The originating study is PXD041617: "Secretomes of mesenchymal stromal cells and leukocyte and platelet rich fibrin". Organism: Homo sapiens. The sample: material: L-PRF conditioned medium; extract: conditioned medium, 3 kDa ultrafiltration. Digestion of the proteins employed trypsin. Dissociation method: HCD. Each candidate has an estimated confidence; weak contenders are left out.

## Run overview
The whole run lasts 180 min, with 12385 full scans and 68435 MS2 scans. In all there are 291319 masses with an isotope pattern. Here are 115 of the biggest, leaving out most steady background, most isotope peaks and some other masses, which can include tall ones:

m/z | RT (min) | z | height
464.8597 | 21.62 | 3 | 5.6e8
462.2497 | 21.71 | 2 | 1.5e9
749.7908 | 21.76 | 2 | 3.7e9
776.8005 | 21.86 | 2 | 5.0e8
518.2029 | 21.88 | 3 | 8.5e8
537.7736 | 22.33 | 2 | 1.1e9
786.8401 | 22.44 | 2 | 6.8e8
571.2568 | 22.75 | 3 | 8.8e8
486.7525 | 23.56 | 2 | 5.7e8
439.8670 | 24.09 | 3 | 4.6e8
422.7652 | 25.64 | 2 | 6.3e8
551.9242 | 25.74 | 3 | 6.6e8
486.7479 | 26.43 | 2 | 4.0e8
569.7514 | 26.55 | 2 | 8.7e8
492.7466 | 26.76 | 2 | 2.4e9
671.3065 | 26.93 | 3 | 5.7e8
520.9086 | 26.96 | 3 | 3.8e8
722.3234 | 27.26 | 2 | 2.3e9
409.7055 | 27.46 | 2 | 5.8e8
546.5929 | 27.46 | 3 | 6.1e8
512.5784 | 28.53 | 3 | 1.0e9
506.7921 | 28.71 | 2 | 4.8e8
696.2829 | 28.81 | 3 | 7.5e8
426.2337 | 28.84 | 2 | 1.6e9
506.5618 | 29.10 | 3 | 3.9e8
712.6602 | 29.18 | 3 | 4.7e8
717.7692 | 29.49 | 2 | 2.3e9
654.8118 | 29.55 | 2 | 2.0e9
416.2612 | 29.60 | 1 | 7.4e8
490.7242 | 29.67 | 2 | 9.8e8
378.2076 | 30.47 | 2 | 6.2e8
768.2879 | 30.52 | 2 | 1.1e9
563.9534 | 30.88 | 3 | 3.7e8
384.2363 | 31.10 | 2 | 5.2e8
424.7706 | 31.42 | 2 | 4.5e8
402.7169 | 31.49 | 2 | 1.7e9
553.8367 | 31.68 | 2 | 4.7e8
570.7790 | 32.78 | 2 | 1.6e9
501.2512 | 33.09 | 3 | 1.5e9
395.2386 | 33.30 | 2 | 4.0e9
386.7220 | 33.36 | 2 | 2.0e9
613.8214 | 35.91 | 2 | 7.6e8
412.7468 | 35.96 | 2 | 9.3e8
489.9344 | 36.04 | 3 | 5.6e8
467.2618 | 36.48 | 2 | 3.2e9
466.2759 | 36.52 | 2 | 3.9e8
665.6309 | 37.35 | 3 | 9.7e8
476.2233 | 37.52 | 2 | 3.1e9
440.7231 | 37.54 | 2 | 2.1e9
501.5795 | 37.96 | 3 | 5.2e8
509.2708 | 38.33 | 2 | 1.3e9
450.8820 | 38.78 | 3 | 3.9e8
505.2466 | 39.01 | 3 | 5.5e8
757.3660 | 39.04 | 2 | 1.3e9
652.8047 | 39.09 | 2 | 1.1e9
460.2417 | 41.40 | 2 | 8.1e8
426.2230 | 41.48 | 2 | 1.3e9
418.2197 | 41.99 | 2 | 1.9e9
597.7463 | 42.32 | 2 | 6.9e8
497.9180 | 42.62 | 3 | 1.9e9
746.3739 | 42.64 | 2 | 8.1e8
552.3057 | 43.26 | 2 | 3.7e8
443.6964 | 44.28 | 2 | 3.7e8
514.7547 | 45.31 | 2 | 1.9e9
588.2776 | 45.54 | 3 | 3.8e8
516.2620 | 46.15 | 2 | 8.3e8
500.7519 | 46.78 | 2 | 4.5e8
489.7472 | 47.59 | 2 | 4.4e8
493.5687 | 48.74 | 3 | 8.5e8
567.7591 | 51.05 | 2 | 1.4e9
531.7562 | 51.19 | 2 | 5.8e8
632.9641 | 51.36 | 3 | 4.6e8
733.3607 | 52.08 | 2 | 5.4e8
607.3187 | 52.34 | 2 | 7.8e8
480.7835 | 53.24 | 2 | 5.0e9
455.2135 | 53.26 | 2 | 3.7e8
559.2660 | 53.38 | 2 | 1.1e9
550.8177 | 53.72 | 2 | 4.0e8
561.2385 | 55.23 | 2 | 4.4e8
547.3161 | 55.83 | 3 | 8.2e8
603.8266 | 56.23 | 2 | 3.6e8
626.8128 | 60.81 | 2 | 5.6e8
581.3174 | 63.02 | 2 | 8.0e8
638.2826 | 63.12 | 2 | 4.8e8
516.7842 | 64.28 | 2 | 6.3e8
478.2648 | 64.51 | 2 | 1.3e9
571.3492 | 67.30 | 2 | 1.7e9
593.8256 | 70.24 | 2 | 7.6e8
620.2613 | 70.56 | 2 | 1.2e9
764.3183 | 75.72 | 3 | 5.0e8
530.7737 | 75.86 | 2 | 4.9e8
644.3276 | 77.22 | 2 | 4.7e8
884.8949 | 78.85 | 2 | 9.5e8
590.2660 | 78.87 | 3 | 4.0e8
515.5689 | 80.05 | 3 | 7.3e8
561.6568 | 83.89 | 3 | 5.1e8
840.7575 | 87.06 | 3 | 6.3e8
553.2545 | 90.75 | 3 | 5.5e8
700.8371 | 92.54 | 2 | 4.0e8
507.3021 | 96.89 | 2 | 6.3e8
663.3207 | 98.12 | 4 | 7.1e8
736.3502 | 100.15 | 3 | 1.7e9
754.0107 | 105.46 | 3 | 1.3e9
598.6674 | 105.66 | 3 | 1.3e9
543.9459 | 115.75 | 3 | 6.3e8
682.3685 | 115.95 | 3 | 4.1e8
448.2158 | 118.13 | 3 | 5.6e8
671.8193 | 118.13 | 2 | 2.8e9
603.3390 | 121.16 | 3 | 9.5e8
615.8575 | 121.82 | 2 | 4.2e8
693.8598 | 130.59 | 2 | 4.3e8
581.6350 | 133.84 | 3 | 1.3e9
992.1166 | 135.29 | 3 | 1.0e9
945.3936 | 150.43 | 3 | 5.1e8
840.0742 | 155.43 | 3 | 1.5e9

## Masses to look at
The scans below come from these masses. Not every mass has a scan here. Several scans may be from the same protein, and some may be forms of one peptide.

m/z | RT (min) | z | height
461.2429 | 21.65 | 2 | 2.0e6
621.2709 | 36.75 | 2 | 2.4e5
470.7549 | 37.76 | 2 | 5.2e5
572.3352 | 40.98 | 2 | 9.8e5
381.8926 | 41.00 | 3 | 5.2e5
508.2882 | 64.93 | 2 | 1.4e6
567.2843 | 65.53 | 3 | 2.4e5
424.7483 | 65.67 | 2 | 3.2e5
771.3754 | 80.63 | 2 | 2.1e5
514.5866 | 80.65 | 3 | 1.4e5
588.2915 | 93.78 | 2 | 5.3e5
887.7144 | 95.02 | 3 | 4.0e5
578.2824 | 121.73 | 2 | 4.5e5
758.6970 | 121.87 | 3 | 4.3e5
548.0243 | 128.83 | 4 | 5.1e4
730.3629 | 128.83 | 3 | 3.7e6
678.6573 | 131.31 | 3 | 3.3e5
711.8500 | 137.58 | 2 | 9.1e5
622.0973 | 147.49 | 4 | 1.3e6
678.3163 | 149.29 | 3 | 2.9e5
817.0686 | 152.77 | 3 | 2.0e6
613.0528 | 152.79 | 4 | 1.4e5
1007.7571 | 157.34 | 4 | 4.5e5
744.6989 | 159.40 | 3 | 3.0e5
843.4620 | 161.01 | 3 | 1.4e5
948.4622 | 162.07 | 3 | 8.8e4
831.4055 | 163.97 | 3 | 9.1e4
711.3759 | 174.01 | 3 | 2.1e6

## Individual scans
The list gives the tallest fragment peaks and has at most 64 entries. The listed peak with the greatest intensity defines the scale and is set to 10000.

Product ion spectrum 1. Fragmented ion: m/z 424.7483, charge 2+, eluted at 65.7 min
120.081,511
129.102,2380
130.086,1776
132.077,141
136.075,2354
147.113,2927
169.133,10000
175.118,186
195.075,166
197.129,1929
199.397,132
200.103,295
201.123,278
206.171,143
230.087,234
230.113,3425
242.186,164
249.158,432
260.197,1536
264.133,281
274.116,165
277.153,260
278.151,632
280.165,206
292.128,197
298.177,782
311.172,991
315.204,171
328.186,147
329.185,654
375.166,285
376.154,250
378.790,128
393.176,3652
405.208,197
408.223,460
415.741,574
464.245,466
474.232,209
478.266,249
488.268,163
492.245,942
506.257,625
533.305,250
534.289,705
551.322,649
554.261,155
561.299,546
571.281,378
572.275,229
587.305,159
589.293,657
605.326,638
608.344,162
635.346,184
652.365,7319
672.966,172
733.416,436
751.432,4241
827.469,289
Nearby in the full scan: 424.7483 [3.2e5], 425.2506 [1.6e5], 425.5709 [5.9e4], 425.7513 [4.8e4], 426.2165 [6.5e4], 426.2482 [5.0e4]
Peptide call: PVTQYLK (99%)
Source protein: Afamin (AFM, P43652)
Peak identities: 169.133 a2; 652.365 y5; 751.432 y6; 393.176 internal-TQY; 230.113 internal-TQ; 147.113 y1; 129.102 y1-H2O; 136.075 Y immonium; 197.129 b2; 130.086 y1-NH3; 260.197 y2; 311.172 internal-VTQ-H2O; 492.245 internal-VTQY; 298.177 b3; 534.289 y4-NH3; 589.293 b5; 329.185 internal-VTQ; 551.322 y4; 506.257 internal-TQYL; 415.741 p-H2O++; 561.299 a5; 408.223 b4-H2O; 733.416 y6-H2O; 249.158 internal-YL-CO; 571.281 b5-H2O; 375.166 internal-TQY-H2O; 264.133 internal-QY-CO; 201.123 internal-VT; 277.153 internal-YL; 533.305 y4-H2O; 572.275 b5-NH3; 280.165 b3-H2O; 292.128 internal-QY; 635.346 y5-NH3; 242.186 y2-H2O

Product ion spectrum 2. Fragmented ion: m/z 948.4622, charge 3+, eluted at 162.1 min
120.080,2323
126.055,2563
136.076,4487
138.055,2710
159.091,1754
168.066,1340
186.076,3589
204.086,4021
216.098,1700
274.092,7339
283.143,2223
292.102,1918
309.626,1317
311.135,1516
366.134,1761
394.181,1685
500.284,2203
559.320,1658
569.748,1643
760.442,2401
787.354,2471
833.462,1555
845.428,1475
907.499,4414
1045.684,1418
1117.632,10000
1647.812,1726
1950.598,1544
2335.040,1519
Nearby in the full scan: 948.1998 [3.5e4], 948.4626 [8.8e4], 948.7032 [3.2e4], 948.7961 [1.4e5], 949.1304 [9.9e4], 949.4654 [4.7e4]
Peptide call: FYTEDGNWDLVGNNTPIFFIRDPI (60%)
Source protein: Catalase (CAT, P04040), if the peptide is right
Peak identities: 1117.632 y9; 136.076 Y immonium; 907.499 y7; 760.442 y6; 120.080 F immonium; 283.143 a2; 500.284 y4; 159.091 W immonium; 216.098 internal-NT; 394.181 b3-H2O; 559.320 y9++; 311.135 b2

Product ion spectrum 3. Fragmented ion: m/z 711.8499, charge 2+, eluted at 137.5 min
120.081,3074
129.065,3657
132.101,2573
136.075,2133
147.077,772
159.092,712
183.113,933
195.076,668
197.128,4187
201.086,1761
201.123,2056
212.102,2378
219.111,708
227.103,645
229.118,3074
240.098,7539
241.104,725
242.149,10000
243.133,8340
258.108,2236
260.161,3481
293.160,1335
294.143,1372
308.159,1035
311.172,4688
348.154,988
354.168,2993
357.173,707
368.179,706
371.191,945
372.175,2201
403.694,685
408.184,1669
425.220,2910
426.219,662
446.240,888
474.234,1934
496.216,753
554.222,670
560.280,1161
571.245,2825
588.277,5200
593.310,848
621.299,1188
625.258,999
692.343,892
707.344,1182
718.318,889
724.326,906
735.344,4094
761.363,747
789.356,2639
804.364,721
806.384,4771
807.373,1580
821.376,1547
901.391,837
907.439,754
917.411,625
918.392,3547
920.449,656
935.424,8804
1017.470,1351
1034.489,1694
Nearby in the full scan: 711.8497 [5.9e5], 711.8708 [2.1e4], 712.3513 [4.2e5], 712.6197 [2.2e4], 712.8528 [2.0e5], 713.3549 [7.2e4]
Peptide call: NPVNYFAEVEQI (50%); else NPVNYFAEVEQL (50%)
These differ only by I and L, which have the same mass.
Source protein: Catalase (CAT, P04040)
Peak identities, taking the likeliest candidate: 242.149 y2-H2O; 935.424 b8; 243.133 y2-NH3; 240.098 internal-EQ-H2O; 588.277 b5; 806.384 b7; 311.172 b3; 197.128 internal-PV; 735.344 b6; 918.392 b8-NH3; 260.161 y2; 120.081 F immonium; 229.118 internal-EV; 425.220 b4; 571.245 b5-NH3; 789.356 b7-NH3; 132.101 y1; 212.102 b2; 258.108 internal-EQ; 372.175 y3-NH3; 136.075 Y immonium; 201.123 internal-EV-CO; 474.234 internal-PVNY; 201.086 internal-AE; 1034.489 b9; 408.184 b4-NH3; 294.143 b3-NH3; 1017.470 b9-NH3; 293.160 b3-H2O; 621.299 internal-PVNYF; 560.280 a5; 348.154 internal-FAE; 371.191 y3-H2O; 692.343 internal-PVNYFA; 718.318 b6-NH3; 496.216 internal-NYFA; 241.104 internal-EQ-H2O isotope; 219.111 internal-FA; 195.076 b2-NH3; 917.411 b8-H2O

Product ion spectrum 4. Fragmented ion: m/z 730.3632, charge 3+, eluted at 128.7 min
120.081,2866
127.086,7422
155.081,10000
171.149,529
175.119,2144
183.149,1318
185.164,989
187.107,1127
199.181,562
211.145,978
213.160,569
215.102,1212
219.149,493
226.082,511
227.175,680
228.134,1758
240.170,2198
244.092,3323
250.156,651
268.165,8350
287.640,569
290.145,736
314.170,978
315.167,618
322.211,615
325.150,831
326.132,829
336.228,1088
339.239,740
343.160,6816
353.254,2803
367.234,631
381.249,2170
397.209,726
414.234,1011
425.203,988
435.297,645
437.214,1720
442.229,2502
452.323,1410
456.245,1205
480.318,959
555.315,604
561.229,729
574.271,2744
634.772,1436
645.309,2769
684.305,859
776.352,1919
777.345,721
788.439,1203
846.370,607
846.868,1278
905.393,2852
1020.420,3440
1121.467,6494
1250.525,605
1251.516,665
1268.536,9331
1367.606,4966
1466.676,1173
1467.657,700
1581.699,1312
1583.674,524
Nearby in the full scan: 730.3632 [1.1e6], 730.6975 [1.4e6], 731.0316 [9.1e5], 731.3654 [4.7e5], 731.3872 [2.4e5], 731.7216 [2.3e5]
Peptide call: GPLLVQDVVFTDEMAHFDR (99%)
Source protein: Catalase (CAT, P04040)
Peak identities: 155.081 b2; 1268.536 y10; 268.165 b3; 127.086 a2; 343.160 internal-VQD; 1121.467 y9; 1367.606 y11; 1020.420 y8; 244.092 internal-QD; 120.081 F immonium; 905.393 y7; 353.254 a4; 645.309 y5; 574.271 y4; 442.229 internal-VQDV; 240.170 a3; 381.249 b4; 175.119 y1; 776.352 y6; 228.134 internal-VQ; 437.214 y3; 634.772 y10++; 452.323 a5; 183.149 internal-PL-CO; 1581.699 y13; 846.868 y14-NH3++; 215.102 internal-DV; 456.245 internal-LVQD; 1466.676 y12; 187.107 internal-DV-CO; 185.164 internal-LV-CO; 211.145 internal-PL; 314.170 internal-DVV; 480.318 b5; 684.305 y11++; 290.145 y2; 227.175 internal-LL; 1251.516 y10-NH3; 250.156 b3-H2O; 846.370 y14-H2O++; 1250.525 y10-H2O; 287.640 y4++; 213.160 internal-LV; 199.181 internal-LL-CO

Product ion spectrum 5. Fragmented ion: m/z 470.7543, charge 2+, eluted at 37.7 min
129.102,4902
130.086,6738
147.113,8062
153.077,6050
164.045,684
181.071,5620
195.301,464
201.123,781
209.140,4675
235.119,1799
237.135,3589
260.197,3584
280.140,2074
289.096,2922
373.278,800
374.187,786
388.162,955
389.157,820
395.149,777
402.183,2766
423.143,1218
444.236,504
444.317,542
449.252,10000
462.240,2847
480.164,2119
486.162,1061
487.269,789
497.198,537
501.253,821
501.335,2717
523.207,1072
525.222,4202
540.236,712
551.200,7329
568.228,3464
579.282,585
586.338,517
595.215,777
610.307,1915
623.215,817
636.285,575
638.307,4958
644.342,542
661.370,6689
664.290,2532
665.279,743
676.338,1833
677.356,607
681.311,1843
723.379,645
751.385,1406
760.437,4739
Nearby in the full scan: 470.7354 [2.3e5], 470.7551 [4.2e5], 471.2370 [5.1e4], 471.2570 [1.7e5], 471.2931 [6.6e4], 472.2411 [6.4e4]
Peptide call: (carb)-HVC(cam)GALLK (90%)
Source protein: Afamin (AFM, P43652)
Peak identities: 147.113 y1; 130.086 y1-NH3; 661.370 y6; 153.077 a1; 181.071 b1; 129.102 y1-H2O; 760.437 y7; 260.197 y2; 568.228 b5; 289.096 internal-C(cam)GA; 462.240 p-NH3++; 501.335 y5; 280.140 b2; 681.311 b6; 388.162 internal-VC(cam)GA; 373.278 y3; 540.236 a5; 444.317 y4; 644.342 y6-NH3

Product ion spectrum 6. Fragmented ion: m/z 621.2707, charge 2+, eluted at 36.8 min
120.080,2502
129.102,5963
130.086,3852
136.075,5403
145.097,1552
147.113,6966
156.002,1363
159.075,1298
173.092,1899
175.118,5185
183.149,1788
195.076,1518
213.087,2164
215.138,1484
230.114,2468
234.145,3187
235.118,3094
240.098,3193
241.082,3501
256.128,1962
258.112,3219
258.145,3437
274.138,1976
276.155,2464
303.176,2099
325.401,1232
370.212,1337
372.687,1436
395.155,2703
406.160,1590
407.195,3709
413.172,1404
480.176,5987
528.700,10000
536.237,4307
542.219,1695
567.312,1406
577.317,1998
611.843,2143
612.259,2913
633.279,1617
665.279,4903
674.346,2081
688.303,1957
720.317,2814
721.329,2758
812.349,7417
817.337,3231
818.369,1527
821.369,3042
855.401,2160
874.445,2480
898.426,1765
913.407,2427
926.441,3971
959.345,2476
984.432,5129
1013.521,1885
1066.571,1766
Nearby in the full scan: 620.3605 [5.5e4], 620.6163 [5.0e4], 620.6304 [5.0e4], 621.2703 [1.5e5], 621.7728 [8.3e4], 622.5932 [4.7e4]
Peptide call: QEATFEEMEK (99%)
Source protein: Afamin (AFM, P43652)
Peak identities: 812.349 y6; 147.113 y1; 129.102 y1-H2O; 984.432 y8; 665.279 y5; 536.237 y4; 130.086 y1-NH3; 407.195 y3; 241.082 b2-NH3; 258.145 y2-H2O; 817.337 b7-H2O; 240.098 b2-H2O; 612.259 p-H2O++; 120.080 F immonium; 230.114 a2; 276.155 y2; 406.160 internal-FEE

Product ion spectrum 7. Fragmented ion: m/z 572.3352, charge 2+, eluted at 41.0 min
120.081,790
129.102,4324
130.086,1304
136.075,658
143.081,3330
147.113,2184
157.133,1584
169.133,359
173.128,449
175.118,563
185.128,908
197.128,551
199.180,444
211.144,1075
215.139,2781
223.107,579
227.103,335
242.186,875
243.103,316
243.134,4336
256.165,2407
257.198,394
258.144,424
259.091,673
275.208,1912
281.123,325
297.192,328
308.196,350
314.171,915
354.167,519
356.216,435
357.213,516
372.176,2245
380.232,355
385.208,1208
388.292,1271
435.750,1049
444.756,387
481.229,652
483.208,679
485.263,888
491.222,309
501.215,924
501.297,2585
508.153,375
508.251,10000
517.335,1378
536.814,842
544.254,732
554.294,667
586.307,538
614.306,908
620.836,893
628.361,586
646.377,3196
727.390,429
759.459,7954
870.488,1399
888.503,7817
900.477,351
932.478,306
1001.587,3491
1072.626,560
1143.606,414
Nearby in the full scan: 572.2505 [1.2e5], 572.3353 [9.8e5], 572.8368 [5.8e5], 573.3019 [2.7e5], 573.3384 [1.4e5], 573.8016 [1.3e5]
Peptide call: AALELEELKK (99%)
Source protein: Caldesmon (CALD1, Q05682)
Peak identities: 759.459 y6; 888.503 y7; 243.134 internal-LE; 129.102 y1-H2O; 1001.587 y8; 143.081 b2; 646.377 y5; 215.139 internal-LE-CO; 501.297 y8++; 256.165 b3; 372.176 internal-ELE; 147.113 y1; 275.208 y2; 157.133 internal-AL-CO; 870.488 y7-H2O; 517.335 y4; 130.086 y1-NH3; 388.292 y3; 385.208 b4; 435.750 y7-H2O++; 501.215 internal-ELEE; 314.171 internal-ALE; 185.128 internal-AL; 485.263 internal-LELE; 242.186 internal-LK; 536.814 y9++; 259.091 internal-EE; 628.361 y5-H2O; 1072.626 y9; 354.167 internal-ELE-H2O; 357.213 a4; 356.216 internal-LEL; 257.198 y2-H2O; 444.756 y7++; 380.232 y6++

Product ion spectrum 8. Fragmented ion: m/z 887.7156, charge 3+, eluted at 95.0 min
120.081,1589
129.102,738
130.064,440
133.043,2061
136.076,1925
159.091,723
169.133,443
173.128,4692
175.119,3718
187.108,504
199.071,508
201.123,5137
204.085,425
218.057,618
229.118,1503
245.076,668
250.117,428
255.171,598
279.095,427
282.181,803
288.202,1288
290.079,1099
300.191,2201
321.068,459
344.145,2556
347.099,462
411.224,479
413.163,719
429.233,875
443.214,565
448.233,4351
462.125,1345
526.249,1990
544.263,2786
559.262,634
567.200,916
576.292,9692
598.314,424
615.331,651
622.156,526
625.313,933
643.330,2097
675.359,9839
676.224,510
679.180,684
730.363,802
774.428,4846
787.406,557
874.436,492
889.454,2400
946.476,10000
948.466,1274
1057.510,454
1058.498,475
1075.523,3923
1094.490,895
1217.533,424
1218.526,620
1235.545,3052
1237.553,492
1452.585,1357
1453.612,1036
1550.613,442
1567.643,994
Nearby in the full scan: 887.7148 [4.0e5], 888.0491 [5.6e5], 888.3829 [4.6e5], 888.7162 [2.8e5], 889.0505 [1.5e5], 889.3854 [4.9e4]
Peptide call: SLVEDVSSNYDGC(cam)C(cam)EGDVVQC(cam)IR (99%)
Source protein: Afamin (AFM, P43652)
Peak identities: 946.476 y8; 675.359 y5; 576.292 y4; 201.123 b2; 774.428 y6; 173.128 a2; 448.233 y3; 1075.523 y9; 175.119 y1; 1235.545 y10; 544.263 b5; 344.145 internal-VED; 889.454 y7; 300.191 b3; 643.330 b6; 133.043 C(cam) immonium; 526.249 b5-H2O; 136.076 Y immonium; 229.118 internal-VE; 1452.585 y12; 462.125 internal-C(cam)EGD; 288.202 y2; 290.079 internal-C(cam)E; 1567.643 y13; 625.313 b6-H2O; 1094.490 b10; 429.233 b4; 282.181 b3-H2O; 730.363 b7; 245.076 internal-ED; 615.331 a6; 559.262 y4-NH3; 1218.526 y10-NH3; 218.057 internal-GC(cam); 443.214 internal-VEDV; 187.108 internal-VS; 411.224 b4-H2O; 1058.498 y9-NH3; 347.099 internal-C(cam)EG; 321.068 internal-C(cam)C(cam); 1057.510 y9-H2O; 1550.613 y13-NH3; 279.095 internal-YD; 1217.533 y10-H2O

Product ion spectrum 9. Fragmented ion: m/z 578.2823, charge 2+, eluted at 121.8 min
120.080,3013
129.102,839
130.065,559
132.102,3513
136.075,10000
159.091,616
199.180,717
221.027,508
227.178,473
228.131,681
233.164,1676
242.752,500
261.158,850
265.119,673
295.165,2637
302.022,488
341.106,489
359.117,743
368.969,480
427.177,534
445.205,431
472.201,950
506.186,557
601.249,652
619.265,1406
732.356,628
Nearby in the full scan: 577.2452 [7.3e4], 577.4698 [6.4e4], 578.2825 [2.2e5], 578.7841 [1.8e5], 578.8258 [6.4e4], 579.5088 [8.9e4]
Peptide call: FIEDNIEYI (99%)
Source protein: Afamin (AFM, P43652)
Peak identities: 136.075 Y immonium; 132.102 y1; 120.080 F immonium; 295.165 y2; 233.164 a2; 619.265 b5; 472.201 internal-IEDN; 261.158 b2; 359.117 internal-EDN; 732.356 b6; 341.106 internal-EDN-H2O

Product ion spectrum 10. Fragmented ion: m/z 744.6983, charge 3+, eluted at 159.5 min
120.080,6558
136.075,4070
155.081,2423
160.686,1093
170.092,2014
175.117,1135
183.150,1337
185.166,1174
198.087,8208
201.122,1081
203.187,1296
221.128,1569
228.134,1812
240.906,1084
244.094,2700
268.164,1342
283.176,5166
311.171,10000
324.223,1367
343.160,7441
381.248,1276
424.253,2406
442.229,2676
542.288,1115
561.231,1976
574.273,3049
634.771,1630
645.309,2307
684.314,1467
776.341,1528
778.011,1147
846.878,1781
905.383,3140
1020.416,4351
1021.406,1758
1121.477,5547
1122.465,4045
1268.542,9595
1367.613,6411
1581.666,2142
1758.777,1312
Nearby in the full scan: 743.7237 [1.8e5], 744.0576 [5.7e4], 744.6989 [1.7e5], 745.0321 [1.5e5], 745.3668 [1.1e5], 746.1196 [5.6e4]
Relative to scan 4, the neutral mass is about 43.01 Da heavier. The peaks in common include that scan's y6, y7, y8, y9, y10, y10++, y11 and y11++. Moved by the same mass: scan 4's b2 to 198.087, b3 to 311.171, b4 to 424.253.
Peptide call: (carb)-GPLLVQDVVFTDEMAHFDR (80%)
Source protein: Catalase (CAT, P04040), if the peptide is right
Peak identities: 311.171 b3; 1268.542 y10; 198.087 b2; 343.160 internal-VQD; 120.080 F immonium; 1367.613 y11; 1121.477 y9; 283.176 a3; 1020.416 y8; 905.383 y7; 574.273 y4; 244.094 internal-QD; 442.229 internal-VQDV; 424.253 b4; 645.309 y5; 170.092 a2; 561.231 y9++; 228.134 internal-VQ; 846.878 y14-NH3++; 634.771 y10++; 776.341 y6; 684.314 y11++; 175.117 y1

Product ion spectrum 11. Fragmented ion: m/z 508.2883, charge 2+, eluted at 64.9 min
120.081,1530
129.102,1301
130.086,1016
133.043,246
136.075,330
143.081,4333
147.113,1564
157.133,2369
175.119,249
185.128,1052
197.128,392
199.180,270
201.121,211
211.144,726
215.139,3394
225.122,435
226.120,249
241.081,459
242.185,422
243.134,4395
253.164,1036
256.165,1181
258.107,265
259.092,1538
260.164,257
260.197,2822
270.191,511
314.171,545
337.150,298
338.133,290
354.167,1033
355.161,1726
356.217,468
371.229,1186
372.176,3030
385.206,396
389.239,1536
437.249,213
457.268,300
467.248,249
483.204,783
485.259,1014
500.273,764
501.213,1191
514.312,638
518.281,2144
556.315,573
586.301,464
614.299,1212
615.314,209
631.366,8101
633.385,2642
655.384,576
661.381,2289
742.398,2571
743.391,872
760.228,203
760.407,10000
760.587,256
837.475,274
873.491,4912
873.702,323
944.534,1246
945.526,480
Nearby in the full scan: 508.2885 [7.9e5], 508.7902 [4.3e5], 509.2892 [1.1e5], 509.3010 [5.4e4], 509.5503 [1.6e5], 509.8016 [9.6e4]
Relative to scan 7, the neutral mass is about 128.09 Da lighter. Recurring here: scan 7's b2, b3, b4 and y1. Moved by the same mass: scan 7's y3 to 260.197 (y2 here), y4 to 389.239 (y3 here), y5 to 518.281 (y4 here), y6 to 631.366 (y5 here), y7 to 760.407 (y6 here).
Peptide call: AALELEELK (99%)
Source protein: Caldesmon (CALD1, Q05682)
Peak identities: 760.407 y6; 631.366 y5; 873.491 y7; 243.134 internal-LE; 143.081 b2; 215.139 internal-LE-CO; 372.176 internal-ELE; 260.197 y2; 742.398 y6-H2O; 157.133 internal-AL-CO; 518.281 y4; 147.113 y1; 259.092 internal-EE; 389.239 y3; 129.102 y1-H2O; 944.534 y8; 371.229 y3-H2O; 256.165 b3; 185.128 internal-AL; 354.167 internal-ELE-H2O; 130.086 y1-NH3; 485.259 internal-LELE; 500.273 y4-H2O; 314.171 internal-ALE; 356.217 internal-LEL; 241.081 internal-EE-H2O; 225.122 internal-LE-H2O; 242.185 y2-H2O; 385.206 b4; 437.249 y7++

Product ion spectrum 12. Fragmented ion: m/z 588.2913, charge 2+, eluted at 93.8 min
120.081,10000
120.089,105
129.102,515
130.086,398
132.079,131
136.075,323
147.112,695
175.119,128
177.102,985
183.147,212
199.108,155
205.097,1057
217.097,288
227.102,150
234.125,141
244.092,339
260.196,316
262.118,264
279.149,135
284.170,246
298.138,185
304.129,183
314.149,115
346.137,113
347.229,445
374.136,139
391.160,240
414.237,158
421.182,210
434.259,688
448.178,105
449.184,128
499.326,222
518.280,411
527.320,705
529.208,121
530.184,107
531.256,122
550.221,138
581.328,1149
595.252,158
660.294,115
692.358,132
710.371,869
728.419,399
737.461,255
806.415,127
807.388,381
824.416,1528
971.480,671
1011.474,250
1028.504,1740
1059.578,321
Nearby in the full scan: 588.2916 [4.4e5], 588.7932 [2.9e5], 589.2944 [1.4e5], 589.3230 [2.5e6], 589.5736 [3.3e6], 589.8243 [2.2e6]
Peptide call: FGFNEFSSLK (99%)
Source protein: Dual adapter for phosphotyrosine and 3-phosphotyrosine and 3-phosphoinositide (DAPP1, Q9UN19)
Peak identities: 120.081 F immonium; 1028.504 y9; 824.416 y7; 581.328 y5; 205.097 b2; 177.102 a2; 710.371 y6; 147.112 y1; 434.259 y4; 971.480 y8; 129.102 y1-H2O; 347.229 y3; 130.086 y1-NH3; 807.388 y7-NH3; 244.092 internal-NE; 260.196 y2; 262.118 internal-FN; 391.160 internal-FNE; 595.252 b5; 234.125 internal-FN-CO; 692.358 y6-H2O; 449.184 b4-NH3

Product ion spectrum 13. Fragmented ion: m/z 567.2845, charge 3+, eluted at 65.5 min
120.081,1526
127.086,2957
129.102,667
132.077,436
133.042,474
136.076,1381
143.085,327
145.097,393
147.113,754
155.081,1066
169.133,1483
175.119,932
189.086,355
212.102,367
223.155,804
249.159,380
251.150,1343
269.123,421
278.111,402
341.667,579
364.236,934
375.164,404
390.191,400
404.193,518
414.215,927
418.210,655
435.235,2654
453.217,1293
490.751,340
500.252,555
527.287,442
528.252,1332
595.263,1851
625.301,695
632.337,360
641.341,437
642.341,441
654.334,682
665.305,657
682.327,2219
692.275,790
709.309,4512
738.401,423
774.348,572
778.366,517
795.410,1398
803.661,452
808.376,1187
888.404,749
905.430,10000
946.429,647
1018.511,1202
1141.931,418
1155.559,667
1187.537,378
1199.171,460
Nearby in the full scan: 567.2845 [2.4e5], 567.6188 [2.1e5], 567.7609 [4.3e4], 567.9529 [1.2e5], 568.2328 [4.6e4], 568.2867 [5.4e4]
Peptide call: GPNYLHIPVNC(cam)PYR (99%)
Source protein: Catalase (CAT, P04040)
Peak identities: 905.430 y7; 709.309 y5; 127.086 a2; 435.235 y3; 682.327 b6; 595.263 y4; 795.410 b7; 136.076 Y immonium; 251.150 internal-LH; 528.252 b5-NH3; 453.217 y7++; 1018.511 y8; 808.376 y6; 155.081 b2; 364.236 internal-LHI; 175.119 y1; 414.215 internal-YLH; 223.155 internal-LH-CO; 692.275 y5-NH3; 888.404 y7-NH3; 654.334 a6; 1155.559 y9; 665.305 b6-NH3; 418.210 y3-NH3; 341.667 b6++; 133.042 C(cam) immonium; 269.123 b3; 375.164 internal-PNY; 278.111 internal-NY; 212.102 internal-PN

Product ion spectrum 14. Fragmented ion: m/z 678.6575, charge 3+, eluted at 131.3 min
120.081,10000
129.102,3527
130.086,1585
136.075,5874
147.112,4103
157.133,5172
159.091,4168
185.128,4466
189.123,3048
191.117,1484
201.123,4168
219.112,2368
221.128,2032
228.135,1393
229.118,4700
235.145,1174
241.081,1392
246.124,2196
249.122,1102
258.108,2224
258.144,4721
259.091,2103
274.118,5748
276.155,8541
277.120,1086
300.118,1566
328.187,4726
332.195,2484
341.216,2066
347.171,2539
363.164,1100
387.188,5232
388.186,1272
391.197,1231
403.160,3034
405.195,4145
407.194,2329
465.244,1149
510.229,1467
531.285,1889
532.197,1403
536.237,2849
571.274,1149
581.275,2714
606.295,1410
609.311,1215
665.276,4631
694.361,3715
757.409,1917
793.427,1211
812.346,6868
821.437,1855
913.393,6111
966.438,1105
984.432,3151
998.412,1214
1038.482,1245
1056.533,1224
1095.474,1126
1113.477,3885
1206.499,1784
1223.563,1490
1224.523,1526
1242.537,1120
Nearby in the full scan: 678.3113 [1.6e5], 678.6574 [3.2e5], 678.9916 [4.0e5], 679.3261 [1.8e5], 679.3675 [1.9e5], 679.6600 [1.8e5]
Relative to scan 6, this peptide measures about 792.42 Da heavier. Recurring here: scan 6's y1, y2, y3, y4, y5, y6 and y8.
Peptide call: IAFAQYVQEATFEEMEK (99%)
Source protein: Afamin (AFM, P43652)
Peak identities: 120.081 F immonium; 276.155 y2; 812.346 y6; 913.393 y7; 136.075 Y immonium; 157.133 a2; 258.144 y2-H2O; 665.276 y5; 185.128 b2; 147.112 y1; 1113.477 y9; 694.361 b6; 129.102 y1-H2O; 984.432 y8; 536.237 y4; 347.171 internal-FAQ; 332.195 b3; 219.112 internal-AF; 407.194 y3; 258.108 internal-QE; 259.091 internal-EE; 221.128 internal-TF-CO; 531.285 b5; 130.086 y1-NH3; 191.117 internal-AF-CO; 510.229 internal-FAQY; 228.135 internal-VQ; 241.081 internal-EE-H2O; 391.197 internal-QYV; 793.427 b7; 1095.474 y9-H2O; 249.122 internal-TF; 363.164 internal-AQY; 277.120 internal-FE

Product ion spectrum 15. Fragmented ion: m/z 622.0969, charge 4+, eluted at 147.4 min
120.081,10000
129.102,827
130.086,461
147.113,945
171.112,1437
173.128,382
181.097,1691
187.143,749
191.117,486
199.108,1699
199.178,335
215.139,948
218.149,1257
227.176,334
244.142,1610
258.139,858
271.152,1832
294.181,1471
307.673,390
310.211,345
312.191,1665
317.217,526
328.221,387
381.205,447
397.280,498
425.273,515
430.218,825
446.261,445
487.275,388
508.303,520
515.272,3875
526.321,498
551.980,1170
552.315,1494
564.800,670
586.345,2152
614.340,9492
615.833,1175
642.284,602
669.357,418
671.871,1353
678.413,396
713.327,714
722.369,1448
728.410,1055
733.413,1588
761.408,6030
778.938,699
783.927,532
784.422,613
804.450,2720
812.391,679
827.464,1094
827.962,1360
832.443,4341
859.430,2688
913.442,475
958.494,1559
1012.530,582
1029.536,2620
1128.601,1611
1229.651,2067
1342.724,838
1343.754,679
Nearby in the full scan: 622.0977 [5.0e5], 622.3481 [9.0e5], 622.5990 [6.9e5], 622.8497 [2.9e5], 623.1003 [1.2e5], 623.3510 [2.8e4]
Peptide call: RNPFVFAPTLLTVAVHFEEVAK (99%)
Source protein: Afamin (AFM, P43652)
Peak identities: 120.081 F immonium; 614.340 b5; 761.408 b6; 832.443 b7; 515.272 b4; 804.450 a7; 859.430 y7; 1029.536 y9; 586.345 a5; 1229.651 y11; 271.152 b2; 199.108 internal-PT; 181.097 internal-PT-H2O; 312.191 internal-PTL; 1128.601 y10; 733.413 a6; 958.494 y8; 552.315 y15+++ isotope; 294.181 internal-PTL-H2O; 722.369 y6; 171.112 internal-VA; 827.962 y15++ isotope; 671.871 y12++; 218.149 y2; 551.980 y15+++; 827.464 y15++; 728.410 y13++; 215.139 internal-TL; 147.113 y1; 258.139 b4++; 1342.724 y12; 129.102 y1-H2O; 430.218 y7++; 187.143 internal-TL-CO; 778.938 y14++; 564.800 y10++; 1012.530 b9-H2O; 317.217 y3; 425.273 internal-PTLL; 526.321 internal-PTLLT; 130.086 y1-NH3; 381.205 b6++; 446.261 y4; 307.673 b5++; 487.275 a4; 328.221 internal-TLL; 310.211 internal-TLL-H2O; 199.178 internal-LL-CO; 227.176 internal-LL

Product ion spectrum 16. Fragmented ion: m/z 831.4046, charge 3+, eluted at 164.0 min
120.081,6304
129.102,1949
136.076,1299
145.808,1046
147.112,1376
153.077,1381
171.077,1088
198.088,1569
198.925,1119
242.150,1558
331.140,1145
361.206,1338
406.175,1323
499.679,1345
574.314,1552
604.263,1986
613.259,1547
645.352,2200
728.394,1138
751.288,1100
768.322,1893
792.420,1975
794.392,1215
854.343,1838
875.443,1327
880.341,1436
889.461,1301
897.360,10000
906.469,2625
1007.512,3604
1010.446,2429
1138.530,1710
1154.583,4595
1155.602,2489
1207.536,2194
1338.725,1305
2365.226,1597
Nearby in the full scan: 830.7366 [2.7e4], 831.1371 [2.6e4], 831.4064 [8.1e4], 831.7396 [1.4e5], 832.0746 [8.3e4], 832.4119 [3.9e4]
Peptide call: (carb)-HELTDEELQSLFTNFANVVDK (70%)
Source protein: Afamin (AFM, P43652), if the peptide is right
Peak identities: 897.360 b7; 120.081 F immonium; 1154.583 y10; 1007.512 y9; 906.469 y8; 1010.446 b8; 645.352 y6; 1207.536 b10-H2O; 604.263 b10-H2O++; 792.420 y7; 129.102 y1-H2O; 768.322 b6; 242.150 internal-LQ; 574.314 y5; 613.259 b10++; 153.077 a1; 147.112 y1; 361.206 y3

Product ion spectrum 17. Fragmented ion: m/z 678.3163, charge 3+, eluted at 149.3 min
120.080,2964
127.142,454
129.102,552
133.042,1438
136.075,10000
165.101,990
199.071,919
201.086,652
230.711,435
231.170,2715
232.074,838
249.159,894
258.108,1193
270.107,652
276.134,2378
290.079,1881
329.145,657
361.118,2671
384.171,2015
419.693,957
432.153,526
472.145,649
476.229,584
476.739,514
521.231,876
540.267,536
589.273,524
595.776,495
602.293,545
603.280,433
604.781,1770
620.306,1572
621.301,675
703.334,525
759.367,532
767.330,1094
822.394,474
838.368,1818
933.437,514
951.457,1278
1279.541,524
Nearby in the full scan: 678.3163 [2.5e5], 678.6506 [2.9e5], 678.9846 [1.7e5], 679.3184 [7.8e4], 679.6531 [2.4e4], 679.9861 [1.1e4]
Peptide call: FQSSAVM(ox)ALQEAC(cam)EAYLV (90%)
Source protein: Histone H3.1 (H3C1, P68431)
Peak identities: 136.075 Y immonium; 120.080 F immonium; 231.170 y2; 361.118 internal-EAC(cam); 276.134 b2; 290.079 internal-C(cam)E; 838.368 b8; 620.306 b6; 133.042 C(cam) immonium; 951.457 b9; 258.108 internal-QE; 767.330 b7; 521.231 b5; 232.074 internal-AC(cam); 329.145 internal-QEA; 201.086 internal-EA; 602.293 b6-H2O; 432.153 internal-AC(cam)EA; 703.334 b7-CH4SO; 933.437 b9-H2O; 603.280 b6-NH3

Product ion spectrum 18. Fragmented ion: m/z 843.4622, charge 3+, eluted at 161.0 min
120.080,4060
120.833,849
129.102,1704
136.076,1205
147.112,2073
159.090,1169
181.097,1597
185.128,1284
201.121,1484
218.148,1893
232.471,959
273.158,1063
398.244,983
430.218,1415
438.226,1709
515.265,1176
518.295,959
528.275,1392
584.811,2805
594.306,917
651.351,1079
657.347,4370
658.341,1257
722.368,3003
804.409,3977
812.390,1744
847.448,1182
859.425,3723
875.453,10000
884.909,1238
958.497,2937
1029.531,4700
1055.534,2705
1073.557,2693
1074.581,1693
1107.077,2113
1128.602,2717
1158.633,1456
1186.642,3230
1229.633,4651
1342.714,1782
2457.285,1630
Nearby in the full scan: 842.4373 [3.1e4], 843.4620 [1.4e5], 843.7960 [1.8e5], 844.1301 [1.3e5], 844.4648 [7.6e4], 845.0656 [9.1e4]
Compared with scan 15, this peptide measures about 43.01 Da heavier. Recurring here: scan 15's y6, y7, y7++, y8, y9, y10, y11 and y12. Shifted by that mass: that scan's b5 to 657.347, b6 to 804.409, b7 to 875.453.
Peptide call: (carb)-RNPFVFAPTLLTVAVHFEEVAK (65%)
Source protein: Afamin (AFM, P43652), if the peptide is right
Peak identities: 875.453 b7; 1029.531 y9; 1229.633 y11; 657.347 b5; 120.080 F immonium; 804.409 b6; 859.425 y7; 1186.642 b10; 722.368 y6; 958.497 y8; 584.811 b10-H2O++; 1128.602 y10; 1055.534 b9-H2O; 1073.557 b9; 147.112 y1; 218.148 y2; 1342.714 y12; 438.226 b7++; 129.102 y1-H2O; 201.121 y2-NH3; 1158.633 a10; 430.218 y7++; 528.275 b9-H2O++; 847.448 a7; 515.265 y9++

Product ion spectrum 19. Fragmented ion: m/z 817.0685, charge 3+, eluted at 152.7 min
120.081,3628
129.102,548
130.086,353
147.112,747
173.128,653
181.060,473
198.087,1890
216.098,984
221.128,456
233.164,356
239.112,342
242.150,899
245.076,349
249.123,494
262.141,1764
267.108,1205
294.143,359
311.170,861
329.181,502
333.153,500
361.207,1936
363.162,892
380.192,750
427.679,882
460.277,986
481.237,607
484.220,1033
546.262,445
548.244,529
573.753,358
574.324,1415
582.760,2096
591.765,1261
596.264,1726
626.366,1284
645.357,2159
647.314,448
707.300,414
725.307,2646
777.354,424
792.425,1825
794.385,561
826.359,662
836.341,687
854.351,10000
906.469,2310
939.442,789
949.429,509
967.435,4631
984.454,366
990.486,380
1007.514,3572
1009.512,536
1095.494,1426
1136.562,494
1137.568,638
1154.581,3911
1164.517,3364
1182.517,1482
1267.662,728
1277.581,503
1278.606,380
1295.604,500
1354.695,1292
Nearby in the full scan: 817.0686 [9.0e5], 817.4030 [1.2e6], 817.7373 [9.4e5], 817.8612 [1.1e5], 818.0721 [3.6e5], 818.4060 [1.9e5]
Peptide call: HELTDEELQSLFTNFANVVDK (99%)
Source protein: Afamin (AFM, P43652)
Peak identities: 854.351 b7; 967.435 b8; 1154.581 y10; 120.081 F immonium; 1007.514 y9; 1164.517 b10-H2O; 725.307 b6; 906.469 y8; 645.357 y6; 582.760 b10-H2O++; 361.207 y3; 198.087 internal-QS-H2O; 792.425 y7; 262.141 y2; 596.264 b5; 1182.517 b10; 1095.494 b9; 574.324 y5; 1354.695 y12; 591.765 b10++; 267.108 b2; 484.220 b8++; 460.277 y4; 216.098 internal-QS; 242.150 internal-LQ; 363.162 b6++; 427.679 b7++; 311.170 internal-LQS-H2O; 939.442 a8; 380.192 b3; 147.112 y1; 1267.662 y11; 836.341 b7-H2O; 826.359 a7; 1137.568 y10-NH3; 481.237 b4; 129.102 y1-H2O; 548.244 b9++; 949.429 b8-H2O; 1277.581 b11-H2O; 329.181 internal-LQS; 333.153 internal-NFA; 1295.604 b11; 249.123 internal-FT; 1136.562 y10-H2O; 221.128 internal-FT-CO; 707.300 b6-H2O; 990.486 y9-NH3; 130.086 y1-NH3; 245.076 internal-DE; 239.112 a2

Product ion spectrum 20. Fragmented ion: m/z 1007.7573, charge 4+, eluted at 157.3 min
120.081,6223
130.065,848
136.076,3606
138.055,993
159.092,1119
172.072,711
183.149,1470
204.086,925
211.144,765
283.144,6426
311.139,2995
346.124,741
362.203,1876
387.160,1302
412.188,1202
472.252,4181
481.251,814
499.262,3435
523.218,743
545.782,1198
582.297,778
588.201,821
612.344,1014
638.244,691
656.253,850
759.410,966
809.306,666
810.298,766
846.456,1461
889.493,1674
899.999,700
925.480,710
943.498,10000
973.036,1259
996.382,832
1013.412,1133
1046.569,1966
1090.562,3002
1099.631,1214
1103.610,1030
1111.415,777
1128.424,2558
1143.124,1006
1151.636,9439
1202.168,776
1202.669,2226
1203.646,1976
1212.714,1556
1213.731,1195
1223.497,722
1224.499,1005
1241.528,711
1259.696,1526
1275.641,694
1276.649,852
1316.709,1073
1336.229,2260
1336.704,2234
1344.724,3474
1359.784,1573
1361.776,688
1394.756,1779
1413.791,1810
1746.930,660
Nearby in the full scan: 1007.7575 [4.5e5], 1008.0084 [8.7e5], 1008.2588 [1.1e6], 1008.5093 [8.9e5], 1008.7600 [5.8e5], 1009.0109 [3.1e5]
Peptide call: FYTEDGNWDLVGNNTPIFFIRDPILFPSFIHSQK (99%)
Source protein: Catalase (CAT, P04040)
Peak identities: 943.498 y8; 1151.636 y19++; 283.144 a2; 120.081 F immonium; 472.252 y8++; 136.076 Y immonium; 1344.724 y23++; 499.262 y4; 1090.562 y9; 311.139 b2; 1128.424 b9; 1203.646 y10; 1046.569 y17++; 362.203 y3; 1413.791 y12; 183.149 internal-PI-CO; 846.456 y7; 387.160 internal-GNNT; 973.036 y16++; 412.188 b3; 545.782 y9++; 1013.412 b8; 159.092 W immonium; 612.344 y5; 1143.124 y19-NH3++; 1224.499 b10-NH3; 759.410 y6; 656.253 b5; 996.382 b8-NH3; 481.251 y4-H2O; 1111.415 b9-NH3; 1202.168 y20++; 810.298 b7-NH3; 211.144 internal-PI; 523.218 b4-H2O; 346.124 internal-TED; 1223.497 b10-H2O; 172.072 internal-GN; 1241.528 b10; 925.480 y8-H2O; 638.244 b5-H2O; 809.306 b7-H2O

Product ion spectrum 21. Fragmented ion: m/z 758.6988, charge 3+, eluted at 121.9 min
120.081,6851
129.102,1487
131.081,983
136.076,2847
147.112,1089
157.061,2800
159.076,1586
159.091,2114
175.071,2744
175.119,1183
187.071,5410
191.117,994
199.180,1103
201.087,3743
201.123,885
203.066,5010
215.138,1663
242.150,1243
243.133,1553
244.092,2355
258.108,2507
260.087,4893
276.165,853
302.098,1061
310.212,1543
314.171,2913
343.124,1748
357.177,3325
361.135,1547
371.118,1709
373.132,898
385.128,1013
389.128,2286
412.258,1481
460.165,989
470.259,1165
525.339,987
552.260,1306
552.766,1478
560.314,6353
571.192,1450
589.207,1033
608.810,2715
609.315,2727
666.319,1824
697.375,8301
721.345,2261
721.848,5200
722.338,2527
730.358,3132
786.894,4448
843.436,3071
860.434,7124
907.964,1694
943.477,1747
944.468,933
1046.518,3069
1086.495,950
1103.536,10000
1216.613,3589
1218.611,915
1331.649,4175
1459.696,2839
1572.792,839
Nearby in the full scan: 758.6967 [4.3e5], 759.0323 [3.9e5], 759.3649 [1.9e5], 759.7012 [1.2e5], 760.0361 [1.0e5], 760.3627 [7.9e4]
Peptide call: SDGEAELLQDLGWYHGNLTR (99%)
Source protein: Dual adapter for phosphotyrosine and 3-phosphotyrosine and 3-phosphoinositide (DAPP1, Q9UN19)
Peak identities: 1103.536 y9; 697.375 y6; 860.434 y7; 560.314 y5; 187.071 internal-GE; 721.848 y12-NH3++; 203.066 b2; 260.087 b3; 786.894 y13++; 1331.649 y11; 201.087 internal-EA; 1216.613 y10; 357.177 internal-LQD; 730.358 y12++; 843.436 y14++; 1046.518 y8; 314.171 internal-AEL; 136.076 Y immonium; 1459.696 y12; 175.071 a2; 609.315 y10++ isotope; 608.810 y10++; 258.108 internal-GEA; 244.092 internal-QD; 389.128 b4; 721.345 y12-H2O++; 159.091 W immonium; 666.319 y11++; 943.477 y16++; 371.118 b4-H2O; 907.964 y15++; 215.138 internal-LT; 159.076 internal-GE-CO; 243.133 internal-EL; 361.135 a4; 571.192 b6-H2O; 242.150 internal-LQ; 175.119 y1; 470.259 internal-LLQD; 302.098 internal-DGE; 589.207 b6; 460.165 b5; 1086.495 y9-NH3; 373.132 internal-DGEA; 276.165 y2; 1572.792 y13

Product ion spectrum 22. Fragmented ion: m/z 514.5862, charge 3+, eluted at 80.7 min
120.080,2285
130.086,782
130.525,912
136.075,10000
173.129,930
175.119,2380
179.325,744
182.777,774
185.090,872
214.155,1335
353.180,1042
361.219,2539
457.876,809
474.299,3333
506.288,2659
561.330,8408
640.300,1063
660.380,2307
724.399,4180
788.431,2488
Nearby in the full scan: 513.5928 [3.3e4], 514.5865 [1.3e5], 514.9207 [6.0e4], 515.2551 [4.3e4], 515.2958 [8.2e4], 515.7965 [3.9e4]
Peptide call: DSNETTGLYSLSVR (90%)
Source protein: Dual adapter for phosphotyrosine and 3-phosphotyrosine and 3-phosphoinositide (DAPP1, Q9UN19)
Peak identities: 136.075 Y immonium; 561.330 y5; 724.399 y6; 474.299 y4; 361.219 y3; 175.119 y1

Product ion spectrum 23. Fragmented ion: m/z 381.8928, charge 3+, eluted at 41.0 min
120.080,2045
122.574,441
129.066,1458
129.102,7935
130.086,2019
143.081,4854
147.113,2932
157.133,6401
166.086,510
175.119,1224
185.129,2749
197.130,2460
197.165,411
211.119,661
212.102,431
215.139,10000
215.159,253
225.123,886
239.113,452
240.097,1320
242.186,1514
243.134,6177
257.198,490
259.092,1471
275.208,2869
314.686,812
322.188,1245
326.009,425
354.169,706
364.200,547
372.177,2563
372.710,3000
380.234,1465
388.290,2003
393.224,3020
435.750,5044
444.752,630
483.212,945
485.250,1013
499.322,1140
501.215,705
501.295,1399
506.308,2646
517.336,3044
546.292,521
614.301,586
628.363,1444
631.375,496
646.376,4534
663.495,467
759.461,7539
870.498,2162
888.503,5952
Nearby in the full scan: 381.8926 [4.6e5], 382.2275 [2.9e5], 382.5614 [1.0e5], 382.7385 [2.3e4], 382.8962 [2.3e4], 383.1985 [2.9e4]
The same neutral mass as scan 7, in a different charge state and at about the same time. Recurring here: scan 7's y3, y4, y5, y6, y6++, y7, y7++ and y8++.
Peptide call: AALELEELKK (99%)
Source protein: Caldesmon (CALD1, Q05682)
Peak identities: 215.139 internal-LE-CO; 129.102 y1-H2O; 759.461 y6; 157.133 internal-AL-CO; 243.134 internal-LE; 888.503 y7; 435.750 y7-H2O++; 143.081 b2; 646.376 y5; 517.336 y4; 147.113 y1; 275.208 y2; 185.129 internal-AL; 372.177 internal-ELE; 870.498 y7-H2O; 130.086 y1-NH3; 388.290 y3; 242.186 internal-LK; 259.092 internal-EE; 380.234 y6++; 628.363 y5-H2O; 501.295 y8++; 499.322 y4-H2O; 225.123 internal-LE-H2O; 314.686 y5-H2O++; 501.215 internal-ELEE; 444.752 y7++; 257.198 y2-H2O

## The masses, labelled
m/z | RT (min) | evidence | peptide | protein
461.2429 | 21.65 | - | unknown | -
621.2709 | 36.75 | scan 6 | QEATFEEMEK | AFM
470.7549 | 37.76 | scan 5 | (carb)-HVC(cam)GALLK | AFM
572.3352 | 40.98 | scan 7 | AALELEELKK | CALD1
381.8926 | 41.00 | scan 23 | AALELEELKK | CALD1
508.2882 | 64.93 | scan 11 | AALELEELK | CALD1
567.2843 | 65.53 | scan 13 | GPNYLHIPVNC(cam)PYR | CAT
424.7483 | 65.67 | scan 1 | PVTQYLK | AFM
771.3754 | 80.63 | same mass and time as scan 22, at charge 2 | DSNETTGLYSLSVR | DAPP1
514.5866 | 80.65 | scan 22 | DSNETTGLYSLSVR | DAPP1
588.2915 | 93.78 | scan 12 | FGFNEFSSLK | DAPP1
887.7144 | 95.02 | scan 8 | SLVEDVSSNYDGC(cam)C(cam)EGDVVQC(cam)IR | AFM
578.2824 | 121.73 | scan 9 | FIEDNIEYI | AFM
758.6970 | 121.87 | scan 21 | SDGEAELLQDLGWYHGNLTR | DAPP1
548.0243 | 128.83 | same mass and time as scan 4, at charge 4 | GPLLVQDVVFTDEMAHFDR | CAT
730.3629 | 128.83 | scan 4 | GPLLVQDVVFTDEMAHFDR | CAT
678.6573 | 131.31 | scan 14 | IAFAQYVQEATFEEMEK | AFM
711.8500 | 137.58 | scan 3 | NPVNYFAEVEQI (I or L uncertain) | CAT
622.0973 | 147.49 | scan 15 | RNPFVFAPTLLTVAVHFEEVAK | AFM
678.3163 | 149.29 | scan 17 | FQSSAVM(ox)ALQEAC(cam)EAYLV | H3C1
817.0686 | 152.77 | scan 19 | HELTDEELQSLFTNFANVVDK | AFM
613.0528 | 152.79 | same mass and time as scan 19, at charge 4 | HELTDEELQSLFTNFANVVDK | AFM
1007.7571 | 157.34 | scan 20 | FYTEDGNWDLVGNNTPIFFIRDPILFPSFIHSQK | CAT
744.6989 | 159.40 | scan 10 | (carb)-GPLLVQDVVFTDEMAHFDR (uncertain) | CAT, if the peptide is right
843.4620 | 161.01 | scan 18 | (carb)-RNPFVFAPTLLTVAVHFEEVAK (uncertain) | AFM, if the peptide is right
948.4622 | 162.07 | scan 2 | FYTEDGNWDLVGNNTPIFFIRDPI (uncertain) | CAT, if the peptide is right
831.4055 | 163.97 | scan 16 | (carb)-HELTDEELQSLFTNFANVVDK (uncertain) | AFM, if the peptide is right
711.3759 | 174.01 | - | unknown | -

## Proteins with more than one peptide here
- Scans 1, 5, 6, 8, 9, 14, 15 and 19: 8 peptides of Afamin (AFM, P43652). These scans cover residues 38-46, 49-65, 169-190, 208-214, 222-229, 257-279 and 559-579 of its 599 residues. Scans 16 and 18 may belong here too.
- Scans 3, 4, 13 and 20: 4 peptides of Catalase (CAT, P04040). These scans cover residues 48-66, 136-169, 321-332 and 367-380 of its 527 residues. Scans 2 and 10 may belong here too.
- Scans 7, 11 and 23: 2 peptides of Caldesmon (CALD1, Q05682). These scans cover residues 561-570 of its 793 residues.
- Scans 12, 21 and 22: 3 peptides of Dual adapter for phosphotyrosine and 3-phosphotyrosine and 3-phosphoinositide (DAPP1, Q9UN19). These scans cover residues 23-42, 62-75 and 94-103 of its 280 residues.